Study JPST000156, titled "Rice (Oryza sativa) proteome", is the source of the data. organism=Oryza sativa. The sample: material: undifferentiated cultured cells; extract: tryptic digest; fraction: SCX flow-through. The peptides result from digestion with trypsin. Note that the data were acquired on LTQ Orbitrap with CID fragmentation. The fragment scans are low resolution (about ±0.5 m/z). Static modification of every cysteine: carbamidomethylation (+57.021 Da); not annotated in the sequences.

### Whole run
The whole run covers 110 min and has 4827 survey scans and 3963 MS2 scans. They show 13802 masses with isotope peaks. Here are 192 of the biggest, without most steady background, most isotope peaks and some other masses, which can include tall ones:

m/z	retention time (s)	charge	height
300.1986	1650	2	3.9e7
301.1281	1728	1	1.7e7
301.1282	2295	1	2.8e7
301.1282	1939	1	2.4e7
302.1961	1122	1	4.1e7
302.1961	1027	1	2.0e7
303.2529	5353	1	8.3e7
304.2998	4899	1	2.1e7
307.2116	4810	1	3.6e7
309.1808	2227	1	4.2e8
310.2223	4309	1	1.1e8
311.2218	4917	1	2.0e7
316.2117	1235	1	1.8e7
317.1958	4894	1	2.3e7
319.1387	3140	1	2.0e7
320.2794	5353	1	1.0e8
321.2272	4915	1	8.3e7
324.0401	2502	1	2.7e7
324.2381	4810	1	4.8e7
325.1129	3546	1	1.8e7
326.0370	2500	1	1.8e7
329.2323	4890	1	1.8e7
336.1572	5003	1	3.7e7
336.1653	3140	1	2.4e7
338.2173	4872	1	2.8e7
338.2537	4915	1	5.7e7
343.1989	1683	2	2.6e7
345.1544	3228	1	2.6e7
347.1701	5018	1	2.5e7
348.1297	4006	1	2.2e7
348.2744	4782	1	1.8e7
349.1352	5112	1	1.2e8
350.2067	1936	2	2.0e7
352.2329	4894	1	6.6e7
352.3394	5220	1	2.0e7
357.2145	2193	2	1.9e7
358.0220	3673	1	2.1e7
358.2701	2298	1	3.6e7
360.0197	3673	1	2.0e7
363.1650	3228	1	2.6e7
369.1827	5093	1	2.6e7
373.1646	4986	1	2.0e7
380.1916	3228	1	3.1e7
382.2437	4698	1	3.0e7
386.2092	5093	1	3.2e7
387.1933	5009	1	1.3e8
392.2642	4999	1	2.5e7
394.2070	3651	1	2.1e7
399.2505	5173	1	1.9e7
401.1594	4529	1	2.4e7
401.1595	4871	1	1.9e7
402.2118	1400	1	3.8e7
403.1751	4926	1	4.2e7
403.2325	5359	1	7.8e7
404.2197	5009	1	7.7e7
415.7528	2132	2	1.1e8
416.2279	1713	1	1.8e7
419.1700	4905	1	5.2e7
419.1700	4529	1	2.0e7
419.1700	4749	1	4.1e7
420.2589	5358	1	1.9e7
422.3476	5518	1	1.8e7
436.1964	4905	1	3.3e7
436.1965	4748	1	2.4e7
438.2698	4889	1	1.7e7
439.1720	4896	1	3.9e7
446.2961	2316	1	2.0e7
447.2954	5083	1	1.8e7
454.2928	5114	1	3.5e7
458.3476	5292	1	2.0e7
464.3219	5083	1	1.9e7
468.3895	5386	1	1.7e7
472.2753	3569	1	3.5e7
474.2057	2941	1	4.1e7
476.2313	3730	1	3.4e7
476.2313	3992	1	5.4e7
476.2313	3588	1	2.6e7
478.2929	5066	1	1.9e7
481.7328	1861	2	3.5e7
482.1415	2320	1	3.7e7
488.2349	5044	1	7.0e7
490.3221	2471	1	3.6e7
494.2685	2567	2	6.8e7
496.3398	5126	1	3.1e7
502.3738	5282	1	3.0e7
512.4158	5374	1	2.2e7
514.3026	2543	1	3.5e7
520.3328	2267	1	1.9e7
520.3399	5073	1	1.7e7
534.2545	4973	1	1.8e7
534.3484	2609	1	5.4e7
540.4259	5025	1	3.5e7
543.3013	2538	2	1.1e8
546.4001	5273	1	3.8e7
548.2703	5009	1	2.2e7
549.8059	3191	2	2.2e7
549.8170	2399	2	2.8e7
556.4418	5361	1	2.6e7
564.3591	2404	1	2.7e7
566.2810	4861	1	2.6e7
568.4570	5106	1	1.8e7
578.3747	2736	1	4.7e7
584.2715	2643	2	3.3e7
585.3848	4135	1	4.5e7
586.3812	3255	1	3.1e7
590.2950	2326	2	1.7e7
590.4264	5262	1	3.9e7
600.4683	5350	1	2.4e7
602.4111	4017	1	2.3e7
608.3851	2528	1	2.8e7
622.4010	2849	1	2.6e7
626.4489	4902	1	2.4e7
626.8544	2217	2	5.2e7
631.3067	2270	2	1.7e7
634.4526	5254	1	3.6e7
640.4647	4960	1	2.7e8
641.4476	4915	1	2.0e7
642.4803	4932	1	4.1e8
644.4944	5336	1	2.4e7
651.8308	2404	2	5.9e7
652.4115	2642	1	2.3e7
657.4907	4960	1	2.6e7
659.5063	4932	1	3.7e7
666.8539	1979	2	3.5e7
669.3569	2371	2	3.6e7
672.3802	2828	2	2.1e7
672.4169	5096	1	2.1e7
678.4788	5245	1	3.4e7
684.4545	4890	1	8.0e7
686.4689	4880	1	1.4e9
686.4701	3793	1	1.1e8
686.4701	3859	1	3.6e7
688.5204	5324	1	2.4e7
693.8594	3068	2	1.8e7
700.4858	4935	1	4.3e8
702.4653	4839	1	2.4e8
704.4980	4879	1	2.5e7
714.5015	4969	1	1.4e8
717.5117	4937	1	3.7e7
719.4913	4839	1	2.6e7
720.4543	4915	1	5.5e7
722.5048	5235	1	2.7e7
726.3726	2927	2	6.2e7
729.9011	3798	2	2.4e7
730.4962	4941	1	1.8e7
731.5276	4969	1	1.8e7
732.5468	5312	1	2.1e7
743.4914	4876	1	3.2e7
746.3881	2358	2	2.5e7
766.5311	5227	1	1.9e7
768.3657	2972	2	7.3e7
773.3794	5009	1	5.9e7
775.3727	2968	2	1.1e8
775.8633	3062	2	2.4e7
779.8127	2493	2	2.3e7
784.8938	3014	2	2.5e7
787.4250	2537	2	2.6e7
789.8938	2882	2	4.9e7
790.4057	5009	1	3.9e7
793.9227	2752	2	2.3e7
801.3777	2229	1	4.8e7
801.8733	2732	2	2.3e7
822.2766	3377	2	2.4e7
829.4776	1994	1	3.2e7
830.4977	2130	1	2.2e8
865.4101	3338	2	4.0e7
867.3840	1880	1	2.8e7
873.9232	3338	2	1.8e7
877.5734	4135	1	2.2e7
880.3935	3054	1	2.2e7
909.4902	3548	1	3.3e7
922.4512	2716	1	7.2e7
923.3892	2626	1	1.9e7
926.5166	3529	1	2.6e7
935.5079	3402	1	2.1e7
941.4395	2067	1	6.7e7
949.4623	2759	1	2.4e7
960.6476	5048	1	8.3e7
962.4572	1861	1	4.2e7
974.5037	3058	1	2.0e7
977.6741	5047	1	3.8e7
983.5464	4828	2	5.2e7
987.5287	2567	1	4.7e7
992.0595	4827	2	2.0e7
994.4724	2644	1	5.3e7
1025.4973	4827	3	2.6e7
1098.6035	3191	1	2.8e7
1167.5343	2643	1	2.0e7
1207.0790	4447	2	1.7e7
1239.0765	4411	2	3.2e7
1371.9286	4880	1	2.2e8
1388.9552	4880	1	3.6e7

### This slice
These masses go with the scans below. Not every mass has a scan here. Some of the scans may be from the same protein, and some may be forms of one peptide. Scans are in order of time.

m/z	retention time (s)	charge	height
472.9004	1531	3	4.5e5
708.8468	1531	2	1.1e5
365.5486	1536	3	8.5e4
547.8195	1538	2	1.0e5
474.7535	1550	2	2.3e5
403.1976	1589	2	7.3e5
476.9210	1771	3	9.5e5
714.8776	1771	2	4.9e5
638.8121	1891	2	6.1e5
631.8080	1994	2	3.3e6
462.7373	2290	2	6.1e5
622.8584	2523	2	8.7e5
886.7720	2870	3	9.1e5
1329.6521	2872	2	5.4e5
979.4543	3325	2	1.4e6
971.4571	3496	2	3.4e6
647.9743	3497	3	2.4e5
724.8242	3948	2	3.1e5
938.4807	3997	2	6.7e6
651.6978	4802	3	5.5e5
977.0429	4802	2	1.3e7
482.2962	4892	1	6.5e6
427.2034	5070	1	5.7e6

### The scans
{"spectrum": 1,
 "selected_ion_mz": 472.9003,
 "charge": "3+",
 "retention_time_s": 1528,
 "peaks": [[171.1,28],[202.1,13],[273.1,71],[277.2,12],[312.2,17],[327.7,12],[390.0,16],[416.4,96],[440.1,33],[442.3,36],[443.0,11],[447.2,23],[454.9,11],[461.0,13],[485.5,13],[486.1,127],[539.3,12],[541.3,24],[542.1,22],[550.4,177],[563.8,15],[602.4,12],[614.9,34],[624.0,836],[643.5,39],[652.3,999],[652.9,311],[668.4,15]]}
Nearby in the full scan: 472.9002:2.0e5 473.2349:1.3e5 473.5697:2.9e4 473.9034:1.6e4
Assignments:
  442.3 y7++
  486.1 y8++
  550.4 y9++
  624.0 y10++
  416.4 y10+++
  652.3 y11++
  171.1 b2
  447.2 b4
  541.3 y9-H2O++
  614.9 y10-H2O++
  643.5 y11-H2O++
Best hit: IGFESSQEVQHR
P(correct): 99%

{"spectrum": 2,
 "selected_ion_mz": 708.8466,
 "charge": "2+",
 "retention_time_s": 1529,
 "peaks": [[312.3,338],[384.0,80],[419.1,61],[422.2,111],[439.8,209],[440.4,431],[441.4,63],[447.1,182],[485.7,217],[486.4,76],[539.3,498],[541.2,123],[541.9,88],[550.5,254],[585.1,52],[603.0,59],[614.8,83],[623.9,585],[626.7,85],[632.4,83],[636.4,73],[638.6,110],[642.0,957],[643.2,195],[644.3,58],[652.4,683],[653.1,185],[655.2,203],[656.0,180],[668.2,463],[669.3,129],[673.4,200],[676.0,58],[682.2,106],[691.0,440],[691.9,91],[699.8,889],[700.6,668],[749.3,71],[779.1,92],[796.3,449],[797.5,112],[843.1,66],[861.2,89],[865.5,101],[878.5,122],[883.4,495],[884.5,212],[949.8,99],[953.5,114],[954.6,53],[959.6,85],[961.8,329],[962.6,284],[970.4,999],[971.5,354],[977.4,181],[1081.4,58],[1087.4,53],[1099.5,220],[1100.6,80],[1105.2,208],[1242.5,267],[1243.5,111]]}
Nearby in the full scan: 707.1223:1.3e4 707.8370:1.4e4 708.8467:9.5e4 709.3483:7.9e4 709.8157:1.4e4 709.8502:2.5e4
Same neutral mass as scan 1, in a different charge state and at about the same time. The peaks in common include scan 1's b4, y8++, y9++, y10++ and y11++.
Assignments:
  312.3 y2
  440.4 y3
  539.3 y4
  668.2 y5
  796.3 y6
  883.4 y7
  970.4 y8
  485.7 y8++
  1099.5 y9
  550.5 y9++
  623.9 y10++
  652.4 y11++
  447.1 b4
  749.3 b7
  878.5 b8
  977.4 b9
  1242.5 b11
  422.2 y3-H2O
  1081.4 y9-H2O
  603.0 b6-H2O
  861.2 b8-NH3
  1087.4 b10-H2O
  419.1 a4
  699.8 prec-H2O++
  441.4 y3 isotope
  669.3 y5 isotope
  797.5 y6 isotope
  884.5 y7 isotope
  971.5 y8 isotope
  1100.6 y9 isotope
  1243.5 b11 isotope
Best hit: IGFESSQEVQHR
P(correct): 99%

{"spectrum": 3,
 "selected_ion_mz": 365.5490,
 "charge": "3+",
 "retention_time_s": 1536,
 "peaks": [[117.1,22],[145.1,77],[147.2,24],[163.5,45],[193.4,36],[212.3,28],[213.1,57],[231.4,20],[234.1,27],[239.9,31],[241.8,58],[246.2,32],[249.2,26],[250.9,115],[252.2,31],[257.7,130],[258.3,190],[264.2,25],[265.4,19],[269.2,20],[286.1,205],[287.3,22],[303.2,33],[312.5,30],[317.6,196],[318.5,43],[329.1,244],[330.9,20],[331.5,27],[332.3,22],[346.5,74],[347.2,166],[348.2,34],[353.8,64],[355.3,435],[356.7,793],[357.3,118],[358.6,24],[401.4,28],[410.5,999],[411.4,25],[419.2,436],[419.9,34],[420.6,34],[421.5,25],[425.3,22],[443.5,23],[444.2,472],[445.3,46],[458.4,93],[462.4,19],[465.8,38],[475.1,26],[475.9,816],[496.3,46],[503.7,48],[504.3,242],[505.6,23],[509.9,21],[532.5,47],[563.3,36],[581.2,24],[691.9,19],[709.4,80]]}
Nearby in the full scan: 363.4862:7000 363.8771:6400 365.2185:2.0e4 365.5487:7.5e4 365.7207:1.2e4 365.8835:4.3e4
Assignments:
  147.2 y1
  246.2 y2
  496.3 y4
  709.4 y7
  355.3 y7++
  419.2 y8++
  475.9 y9++
  504.3 y10++
  145.1 b2
  258.3 b3
  250.9 b6++
  117.1 a2
Best hit: SGLQGGVHIVK
P(correct): 99%

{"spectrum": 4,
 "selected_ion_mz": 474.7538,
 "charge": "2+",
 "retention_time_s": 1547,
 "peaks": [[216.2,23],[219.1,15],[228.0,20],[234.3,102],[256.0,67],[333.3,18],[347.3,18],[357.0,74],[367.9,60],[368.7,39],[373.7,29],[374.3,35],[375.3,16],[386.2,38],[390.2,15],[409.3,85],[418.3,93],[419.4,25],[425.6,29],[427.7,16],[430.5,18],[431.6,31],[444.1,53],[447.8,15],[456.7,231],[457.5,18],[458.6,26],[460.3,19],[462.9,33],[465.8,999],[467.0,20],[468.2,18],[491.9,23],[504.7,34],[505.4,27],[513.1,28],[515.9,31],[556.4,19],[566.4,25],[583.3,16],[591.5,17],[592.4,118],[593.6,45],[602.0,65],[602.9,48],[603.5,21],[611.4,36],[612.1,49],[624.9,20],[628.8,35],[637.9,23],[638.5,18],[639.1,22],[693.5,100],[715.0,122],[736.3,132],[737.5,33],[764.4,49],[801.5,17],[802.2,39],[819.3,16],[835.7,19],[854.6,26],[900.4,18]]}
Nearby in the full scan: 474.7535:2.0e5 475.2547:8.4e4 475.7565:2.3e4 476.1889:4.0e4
Assignments:
  234.3 y2
  418.3 y4
  592.4 y6
  693.5 y7
  764.4 y8
  256.0 b3
  357.0 b4
  444.1 b5
  802.2 b9
  409.3 y9-H2O++
  513.1 b6-H2O
  228.0 a3
  465.8 prec-H2O++
  419.4 y4 isotope
Best hit: (ac)-AAATSSALSK
P(correct): 99%

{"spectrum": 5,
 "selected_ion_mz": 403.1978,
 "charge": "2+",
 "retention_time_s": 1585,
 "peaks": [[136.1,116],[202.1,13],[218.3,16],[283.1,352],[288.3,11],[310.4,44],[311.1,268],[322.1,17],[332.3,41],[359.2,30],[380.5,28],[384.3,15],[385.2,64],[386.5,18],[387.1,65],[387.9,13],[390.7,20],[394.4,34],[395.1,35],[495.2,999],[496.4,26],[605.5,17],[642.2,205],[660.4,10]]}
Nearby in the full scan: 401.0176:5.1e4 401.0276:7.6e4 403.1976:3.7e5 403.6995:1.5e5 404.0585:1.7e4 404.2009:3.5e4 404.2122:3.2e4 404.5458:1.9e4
Assignments:
  288.3 y2
  359.2 y3
  332.3 b3
  394.4 prec-H2O++
Best hit: EAMDAIR
P(correct): 30%
Runners-up: EAMDALR (30%)

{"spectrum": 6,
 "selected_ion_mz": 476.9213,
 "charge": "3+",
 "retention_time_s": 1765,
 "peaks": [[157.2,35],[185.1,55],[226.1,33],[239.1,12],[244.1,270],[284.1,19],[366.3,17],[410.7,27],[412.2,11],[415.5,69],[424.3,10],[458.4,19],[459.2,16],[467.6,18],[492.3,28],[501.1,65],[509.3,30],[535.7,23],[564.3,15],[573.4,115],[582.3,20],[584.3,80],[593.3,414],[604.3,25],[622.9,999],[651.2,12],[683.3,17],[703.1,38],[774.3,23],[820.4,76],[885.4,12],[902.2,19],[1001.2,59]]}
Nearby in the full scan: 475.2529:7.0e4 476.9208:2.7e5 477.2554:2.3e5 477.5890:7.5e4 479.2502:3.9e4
Assignments:
  244.1 y2
  509.3 y9++
  573.4 y10++
  622.9 y11++
  185.1 b2
  284.1 b3
  412.2 b4
  582.3 b6
  820.4 b8
  410.7 b8++
  492.3 b9++
  535.7 b10++
  593.3 b11++
  226.1 y2-H2O
  584.3 b11-H2O++
  157.2 a2
Best hit: AIVQAVTHYSDPK
P(correct): 99%

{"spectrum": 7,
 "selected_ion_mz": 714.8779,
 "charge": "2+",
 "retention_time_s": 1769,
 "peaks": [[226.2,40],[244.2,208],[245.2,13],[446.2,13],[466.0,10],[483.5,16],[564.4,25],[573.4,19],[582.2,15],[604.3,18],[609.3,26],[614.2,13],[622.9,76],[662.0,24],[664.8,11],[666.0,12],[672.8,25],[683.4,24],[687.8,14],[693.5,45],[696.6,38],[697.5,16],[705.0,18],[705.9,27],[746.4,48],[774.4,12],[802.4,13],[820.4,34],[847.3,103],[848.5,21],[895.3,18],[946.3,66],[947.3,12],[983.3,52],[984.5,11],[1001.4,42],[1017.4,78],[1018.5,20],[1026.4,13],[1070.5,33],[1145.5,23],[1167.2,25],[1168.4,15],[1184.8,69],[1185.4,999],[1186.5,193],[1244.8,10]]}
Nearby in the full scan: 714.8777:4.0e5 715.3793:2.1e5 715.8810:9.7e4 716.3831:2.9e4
Same neutral mass as scan 6, at another charge and at about the same time. Shared peaks include that scan's b8, y2 and y11++.
Assignments:
  244.2 y2
  609.3 y5
  746.4 y6
  847.3 y7
  946.3 y8
  1017.4 y9
  1145.5 y10
  622.9 y11++
  683.4 b7
  820.4 b8
  1070.5 b10
  1185.4 b11
  226.2 y2-H2O
  802.4 b8-H2O
  705.9 prec-H2O++
  947.3 y8 isotope
  1018.5 y9 isotope
  1186.5 b11 isotope
Best hit: AIVQAVTHYSDPK
P(correct): 99%

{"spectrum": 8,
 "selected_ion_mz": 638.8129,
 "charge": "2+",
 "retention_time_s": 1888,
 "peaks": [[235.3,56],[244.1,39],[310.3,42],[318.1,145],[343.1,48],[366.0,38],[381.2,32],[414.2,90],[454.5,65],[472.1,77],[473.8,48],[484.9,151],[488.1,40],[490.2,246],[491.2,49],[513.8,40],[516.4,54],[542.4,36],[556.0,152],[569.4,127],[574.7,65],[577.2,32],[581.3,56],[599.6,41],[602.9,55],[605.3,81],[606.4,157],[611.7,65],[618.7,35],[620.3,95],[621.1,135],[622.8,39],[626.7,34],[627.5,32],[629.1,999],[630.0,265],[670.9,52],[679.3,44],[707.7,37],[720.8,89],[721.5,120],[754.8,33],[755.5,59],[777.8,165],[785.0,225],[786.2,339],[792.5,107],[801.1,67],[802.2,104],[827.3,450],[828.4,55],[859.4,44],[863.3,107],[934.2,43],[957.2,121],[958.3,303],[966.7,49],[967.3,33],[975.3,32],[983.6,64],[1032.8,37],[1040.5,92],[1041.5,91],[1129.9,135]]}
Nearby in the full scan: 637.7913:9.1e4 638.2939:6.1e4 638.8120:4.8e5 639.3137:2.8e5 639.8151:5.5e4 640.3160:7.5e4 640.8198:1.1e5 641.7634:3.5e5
Assignments:
  310.3 y2
  381.2 y3
  606.4 y6
  721.5 y7
  792.5 y8
  863.3 y9
  343.1 b4
  414.2 b5
  967.3 b12
  244.1 a3
Best hit: (ac)-ASAAAAADPGAAYK
P(correct): 99%

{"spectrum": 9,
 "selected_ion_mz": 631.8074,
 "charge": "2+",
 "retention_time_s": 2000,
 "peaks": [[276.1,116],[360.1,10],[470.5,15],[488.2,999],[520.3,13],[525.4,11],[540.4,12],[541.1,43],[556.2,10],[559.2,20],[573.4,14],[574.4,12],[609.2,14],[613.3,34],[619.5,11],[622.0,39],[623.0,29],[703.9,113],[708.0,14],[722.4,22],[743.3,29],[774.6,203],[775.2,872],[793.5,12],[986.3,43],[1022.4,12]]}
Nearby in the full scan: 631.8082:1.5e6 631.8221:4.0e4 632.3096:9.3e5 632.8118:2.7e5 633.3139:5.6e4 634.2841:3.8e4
Assignments:
  488.2 y4
  559.2 y5
  722.4 y6
  775.2 b8
  276.1 y2-H2O
Best hit: (ac)-AAADVAYAPPM(ox)K
P(correct): 90%

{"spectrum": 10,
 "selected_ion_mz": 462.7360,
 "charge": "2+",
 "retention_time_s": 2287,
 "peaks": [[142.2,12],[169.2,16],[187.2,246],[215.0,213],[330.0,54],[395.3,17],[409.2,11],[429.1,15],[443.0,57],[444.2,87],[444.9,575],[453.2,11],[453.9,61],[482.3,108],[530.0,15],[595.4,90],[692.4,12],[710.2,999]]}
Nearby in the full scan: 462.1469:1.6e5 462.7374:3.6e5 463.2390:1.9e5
Assignments:
  482.3 y4
  595.4 y5
  710.2 y6
  215.0 b2
  330.0 b3
  443.0 b4
  187.2 a2
  453.9 prec-H2O++
Best hit: DVDLSTFK
P(correct): 99%

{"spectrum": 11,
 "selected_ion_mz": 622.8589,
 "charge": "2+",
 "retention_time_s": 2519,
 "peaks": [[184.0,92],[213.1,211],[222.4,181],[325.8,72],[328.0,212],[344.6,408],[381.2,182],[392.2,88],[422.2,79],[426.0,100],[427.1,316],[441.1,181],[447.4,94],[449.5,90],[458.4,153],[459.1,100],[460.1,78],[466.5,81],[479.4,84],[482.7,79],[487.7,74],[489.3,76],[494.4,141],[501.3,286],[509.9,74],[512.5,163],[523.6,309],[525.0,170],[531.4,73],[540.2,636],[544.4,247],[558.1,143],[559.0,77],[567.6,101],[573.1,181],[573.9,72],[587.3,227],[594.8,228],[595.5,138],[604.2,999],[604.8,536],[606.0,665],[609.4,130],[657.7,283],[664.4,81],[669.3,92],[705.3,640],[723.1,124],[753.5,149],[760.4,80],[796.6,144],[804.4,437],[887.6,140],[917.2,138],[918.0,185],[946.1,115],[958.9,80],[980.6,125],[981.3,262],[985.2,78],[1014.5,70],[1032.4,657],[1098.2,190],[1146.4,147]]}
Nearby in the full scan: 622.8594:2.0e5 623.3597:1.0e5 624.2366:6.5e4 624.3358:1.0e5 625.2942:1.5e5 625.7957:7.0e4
Assignments:
  531.4 y5
  705.3 y7
  804.4 y8
  917.2 y9
  459.1 y9++
  1032.4 y10
  573.1 y11++
  213.1 b2
  328.0 b3
  441.1 b4
  540.2 b5
  1014.5 y10-H2O
  981.3 b10-H2O
Best hit: VIDLVSSADVVK
P(correct): 99%

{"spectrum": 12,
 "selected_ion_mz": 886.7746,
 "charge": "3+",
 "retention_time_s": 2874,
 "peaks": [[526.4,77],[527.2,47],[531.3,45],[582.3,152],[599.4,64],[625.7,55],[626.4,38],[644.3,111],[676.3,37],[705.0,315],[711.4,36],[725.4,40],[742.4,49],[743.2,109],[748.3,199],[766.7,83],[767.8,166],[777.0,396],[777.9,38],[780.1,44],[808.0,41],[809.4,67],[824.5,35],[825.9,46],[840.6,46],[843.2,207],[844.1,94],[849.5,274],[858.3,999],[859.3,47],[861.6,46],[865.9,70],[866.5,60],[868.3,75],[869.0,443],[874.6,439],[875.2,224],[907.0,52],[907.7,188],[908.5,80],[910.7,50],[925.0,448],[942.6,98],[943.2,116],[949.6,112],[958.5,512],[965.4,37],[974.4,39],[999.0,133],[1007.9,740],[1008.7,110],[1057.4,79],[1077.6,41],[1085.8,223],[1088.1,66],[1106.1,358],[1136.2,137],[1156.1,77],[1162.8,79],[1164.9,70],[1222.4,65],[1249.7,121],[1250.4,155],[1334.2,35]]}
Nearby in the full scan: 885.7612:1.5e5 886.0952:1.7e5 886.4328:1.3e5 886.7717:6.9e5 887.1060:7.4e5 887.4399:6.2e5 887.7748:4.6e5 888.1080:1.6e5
Assignments:
  711.4 y6
  676.3 y13++
  748.3 y15++
  777.0 y16++
  858.3 y17++
  907.7 y18++
  958.5 y19++
  1007.9 y20++
  1057.4 y21++
  1085.8 y22++
  1164.9 y24++
  644.3 b7
  743.2 b8
  943.2 b10
  1106.1 b11
  825.9 b18++
  974.4 b21++
  767.8 y16-H2O++
  999.0 y20-H2O++
  582.3 y5 or b12++
  705.0 y14++ or b15++
  1136.2 y11 or y23++
  1250.4 y12 or b13
Best hit: (ac)-ATDGTGVVTVYGSGTNGAALLEPSNHK
P(correct): 99%

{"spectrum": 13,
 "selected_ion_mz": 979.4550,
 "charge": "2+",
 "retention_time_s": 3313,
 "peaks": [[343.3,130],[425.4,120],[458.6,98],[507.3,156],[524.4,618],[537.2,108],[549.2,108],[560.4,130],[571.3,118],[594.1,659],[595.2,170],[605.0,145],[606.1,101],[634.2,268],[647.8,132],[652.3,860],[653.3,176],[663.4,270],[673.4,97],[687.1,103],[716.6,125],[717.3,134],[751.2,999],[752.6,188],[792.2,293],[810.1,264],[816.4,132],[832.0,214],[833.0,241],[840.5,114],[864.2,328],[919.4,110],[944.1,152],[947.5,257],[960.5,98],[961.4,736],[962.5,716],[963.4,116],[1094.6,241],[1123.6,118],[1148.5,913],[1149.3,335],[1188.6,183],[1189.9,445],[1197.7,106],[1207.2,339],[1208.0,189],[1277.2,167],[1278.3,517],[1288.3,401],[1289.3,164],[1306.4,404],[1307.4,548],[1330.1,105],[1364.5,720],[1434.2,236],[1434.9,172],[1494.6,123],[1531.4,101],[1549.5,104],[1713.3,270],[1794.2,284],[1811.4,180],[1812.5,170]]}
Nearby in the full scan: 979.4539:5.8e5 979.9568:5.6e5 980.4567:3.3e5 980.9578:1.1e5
Assignments:
  524.4 y4
  652.3 y5
  751.2 y6
  864.2 y7
  1148.5 y10
  1364.5 y12
  840.5 y15++
  594.1 b5
  810.1 b7
  1207.2 b11
  1306.4 b12
  1549.5 b14
  1811.4 b16
  634.2 y5-H2O
  792.2 b7-H2O
  1288.3 b12-H2O
  1531.4 b14-H2O
  595.2 b5 isotope
  653.3 y5 isotope
  1149.3 y10 isotope
  1289.3 b12-H2O isotope
  1812.5 b16 isotope
Best hit: DYGEESEGLNIVQDYVK
P(correct): 99%

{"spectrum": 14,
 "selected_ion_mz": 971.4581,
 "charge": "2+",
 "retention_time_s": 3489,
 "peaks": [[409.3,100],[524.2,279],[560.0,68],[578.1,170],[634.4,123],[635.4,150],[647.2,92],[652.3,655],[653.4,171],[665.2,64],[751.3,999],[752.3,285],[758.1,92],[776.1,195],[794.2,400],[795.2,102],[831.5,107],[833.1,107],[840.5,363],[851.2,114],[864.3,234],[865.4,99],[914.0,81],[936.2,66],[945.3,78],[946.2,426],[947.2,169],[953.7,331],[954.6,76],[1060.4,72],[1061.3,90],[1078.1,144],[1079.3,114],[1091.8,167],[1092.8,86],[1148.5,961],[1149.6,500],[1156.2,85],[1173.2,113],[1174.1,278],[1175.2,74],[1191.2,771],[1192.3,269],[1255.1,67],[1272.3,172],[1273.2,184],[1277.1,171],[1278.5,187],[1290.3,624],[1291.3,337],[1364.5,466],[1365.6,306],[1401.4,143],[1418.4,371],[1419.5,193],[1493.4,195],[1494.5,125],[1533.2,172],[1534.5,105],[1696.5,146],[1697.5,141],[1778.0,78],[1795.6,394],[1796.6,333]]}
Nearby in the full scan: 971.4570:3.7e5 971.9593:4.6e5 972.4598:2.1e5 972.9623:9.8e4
Assignments:
  409.3 y3
  524.2 y4
  652.3 y5
  751.3 y6
  864.3 y7
  1148.5 y10
  1364.5 y12
  1493.4 y13
  840.5 y15++
  914.0 y16++
  578.1 b5
  665.2 b6
  794.2 b7
  851.2 b8
  1078.1 b10
  1191.2 b11
  1290.3 b12
  1418.4 b13
  1696.5 b15
  1795.6 b16
  560.0 b5-H2O
  647.2 b6-H2O
  776.1 b7-H2O
  833.1 b8-H2O
  946.2 b9-H2O
  1060.4 b10-H2O
  1061.3 b10-NH3
  1173.2 b11-H2O
  1272.3 b12-H2O
  1401.4 b13-NH3
  936.2 a9
  653.4 y5 isotope
  752.3 y6 isotope
  795.2 b7 isotope
  865.4 y7 isotope
  947.2 b9-H2O isotope
  1079.3 b10 isotope
  1149.6 y10 isotope
  1192.3 b11 isotope
  1291.3 b12 isotope
  1365.6 y12 isotope
  1419.5 b13 isotope
  1494.5 y13 isotope
  1697.5 b15 isotope
  1796.6 b16 isotope
Best hit: DFGEESEGLNIVQDYVK
P(correct): 99%

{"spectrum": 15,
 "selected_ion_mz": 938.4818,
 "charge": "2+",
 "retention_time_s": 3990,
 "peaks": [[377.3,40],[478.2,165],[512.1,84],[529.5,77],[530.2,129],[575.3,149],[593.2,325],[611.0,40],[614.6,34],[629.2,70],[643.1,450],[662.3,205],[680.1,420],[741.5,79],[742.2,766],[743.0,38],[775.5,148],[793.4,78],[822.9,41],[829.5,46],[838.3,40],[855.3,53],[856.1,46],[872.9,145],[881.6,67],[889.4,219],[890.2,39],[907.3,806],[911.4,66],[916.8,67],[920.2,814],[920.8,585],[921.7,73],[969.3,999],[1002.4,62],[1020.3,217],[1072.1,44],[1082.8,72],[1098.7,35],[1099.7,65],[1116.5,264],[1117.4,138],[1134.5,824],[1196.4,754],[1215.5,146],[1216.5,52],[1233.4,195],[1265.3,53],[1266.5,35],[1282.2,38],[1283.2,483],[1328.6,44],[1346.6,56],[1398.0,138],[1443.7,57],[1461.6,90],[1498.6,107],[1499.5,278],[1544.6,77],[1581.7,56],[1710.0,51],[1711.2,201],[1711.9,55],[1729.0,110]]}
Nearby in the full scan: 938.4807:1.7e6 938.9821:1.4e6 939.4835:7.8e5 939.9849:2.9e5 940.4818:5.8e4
Assignments:
  478.2 y4
  593.2 y5
  680.1 y6
  793.4 y7
  907.3 y8
  1020.3 y9
  1134.5 y10
  1233.4 y11
  1346.6 y12
  1461.6 y13
  530.2 b5
  643.1 b6
  742.2 b7
  969.3 b9
  1196.4 b11
  1499.5 b14
  1002.4 y9-H2O
  1215.5 y11-H2O
  1328.6 y12-H2O
  1443.7 y13-H2O
  1544.6 y14-H2O
  872.9 y16-H2O++
  512.1 b5-H2O
  743.0 b7 isotope
  1216.5 y11-H2O isotope
Best hit: (ac)-ASLTDLVNLNLSDTTEK
P(correct): 99%

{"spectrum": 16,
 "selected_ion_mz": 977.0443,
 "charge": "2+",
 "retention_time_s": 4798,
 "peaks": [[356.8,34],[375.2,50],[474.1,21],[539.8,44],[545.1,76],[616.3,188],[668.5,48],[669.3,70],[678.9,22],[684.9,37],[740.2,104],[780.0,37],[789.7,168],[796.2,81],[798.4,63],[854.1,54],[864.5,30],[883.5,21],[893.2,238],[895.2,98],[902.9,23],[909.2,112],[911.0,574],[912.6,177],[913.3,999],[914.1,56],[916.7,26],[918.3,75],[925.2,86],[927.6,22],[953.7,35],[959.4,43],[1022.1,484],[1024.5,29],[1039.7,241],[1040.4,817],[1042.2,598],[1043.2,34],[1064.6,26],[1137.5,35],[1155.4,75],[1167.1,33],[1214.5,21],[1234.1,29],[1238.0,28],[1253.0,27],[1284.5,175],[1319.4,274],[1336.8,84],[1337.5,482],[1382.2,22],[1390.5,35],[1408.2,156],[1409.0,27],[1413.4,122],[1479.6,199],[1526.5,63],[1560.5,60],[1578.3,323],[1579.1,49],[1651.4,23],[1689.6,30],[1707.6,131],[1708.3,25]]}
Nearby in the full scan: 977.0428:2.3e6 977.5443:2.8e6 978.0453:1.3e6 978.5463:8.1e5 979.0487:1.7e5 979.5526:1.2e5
Assignments:
  375.2 y3
  474.1 y4
  545.1 y5
  616.3 y6
  913.3 y9
  1042.2 y10
  1155.4 y11
  1284.5 y12
  1413.4 y13
  1526.5 y14
  669.3 b6
  1040.4 b9
  1337.5 b12
  1479.6 b14
  1707.6 b16
  895.2 y9-H2O
  893.2 b8-H2O
  1319.4 b12-H2O
  1390.5 b13-H2O
  1560.5 b15-H2O
  1689.6 b16-H2O
  883.5 a8
  1043.2 y10 isotope
Best hit: LLSILEEIEPTVAAVEQV
P(correct): 99%

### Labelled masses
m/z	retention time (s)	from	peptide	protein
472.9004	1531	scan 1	IGFESSQEVQHR	RPS20
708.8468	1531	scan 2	IGFESSQEVQHR	RPS20
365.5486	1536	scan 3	SGLQGGVHIVK	Os02g0621700
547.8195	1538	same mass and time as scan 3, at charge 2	SGLQGGVHIVK	Os02g0621700
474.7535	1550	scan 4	(ac)-AAATSSALSK	Haloacid dehalogenase-like hydrolase family protein, putative, expressed (Q336Q4)
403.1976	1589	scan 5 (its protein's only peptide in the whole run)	EAMDAIR (only a guess)	beta-carotene 3-hydroxylase (Q8LN34), if the peptide is right (rests on one peptide)
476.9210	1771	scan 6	AIVQAVTHYSDPK	PDX11 (or a close relative)
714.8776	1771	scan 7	AIVQAVTHYSDPK	PDX11 (or a close relative)
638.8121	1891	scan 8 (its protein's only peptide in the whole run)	(ac)-ASAAAAADPGAAYK	Os05g0117500 protein (A0A0P0WH64) (rests on one peptide)
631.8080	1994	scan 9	(ac)-AAADVAYAPPM(ox)K	RPS20
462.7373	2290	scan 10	DVDLSTFK	Glutathione peroxidase (Q6ESJ0)
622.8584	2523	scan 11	VIDLVSSADVVK	RPS20
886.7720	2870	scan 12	(ac)-ATDGTGVVTVYGSGTNGAALLEPSNHK	PDX11
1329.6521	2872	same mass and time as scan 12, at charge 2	(ac)-ATDGTGVVTVYGSGTNGAALLEPSNHK	PDX11
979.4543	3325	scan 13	DYGEESEGLNIVQDYVK	40S ribosomal protein S12 (Q0D8L0)
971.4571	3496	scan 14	DFGEESEGLNIVQDYVK	a variant or close relative of 40S ribosomal protein S12 (Q0D8L0)
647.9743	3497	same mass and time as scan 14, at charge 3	DFGEESEGLNIVQDYVK	a variant or close relative of 40S ribosomal protein S12 (Q0D8L0)
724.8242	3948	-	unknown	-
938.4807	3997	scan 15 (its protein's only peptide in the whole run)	(ac)-ASLTDLVNLNLSDTTEK	GLN1-1 (rests on one peptide)
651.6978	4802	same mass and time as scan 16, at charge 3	LLSILEEIEPTVAAVEQV	Haloacid dehalogenase-like hydrolase family protein, putative, expressed (Q336Q4)
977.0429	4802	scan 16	LLSILEEIEPTVAAVEQV	Haloacid dehalogenase-like hydrolase family protein, putative, expressed (Q336Q4)
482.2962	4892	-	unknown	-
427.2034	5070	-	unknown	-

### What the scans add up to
- Scans 1, 2, 9 and 11: 3 peptides of Small ribosomal subunit protein uS10 (RPS20, P35686). These scans cover residues 2-13, 17-28 and 97-108 of its 128 residues.
- Scans 4 and 16: 2 peptides of Haloacid dehalogenase-like hydrolase family protein, putative, expressed (LOC_Os10g41930, Q336Q4). These scans cover residues 46-55 and 271-288 of its 288 residues.
- Scans 6, 7 and 12: 2 peptides of Probable pyridoxal 5'-phosphate synthase subunit PDX1.1 (PDX11, Q69LA6). These scans cover residues 2-28 and 275-287 of its 318 residues. 1 of the peptides could also come from a close relative.
- Scans 13 and 14: 2 peptides of 40S ribosomal protein S12 (Os07g0150200, Q0D8L0) or of its close relatives.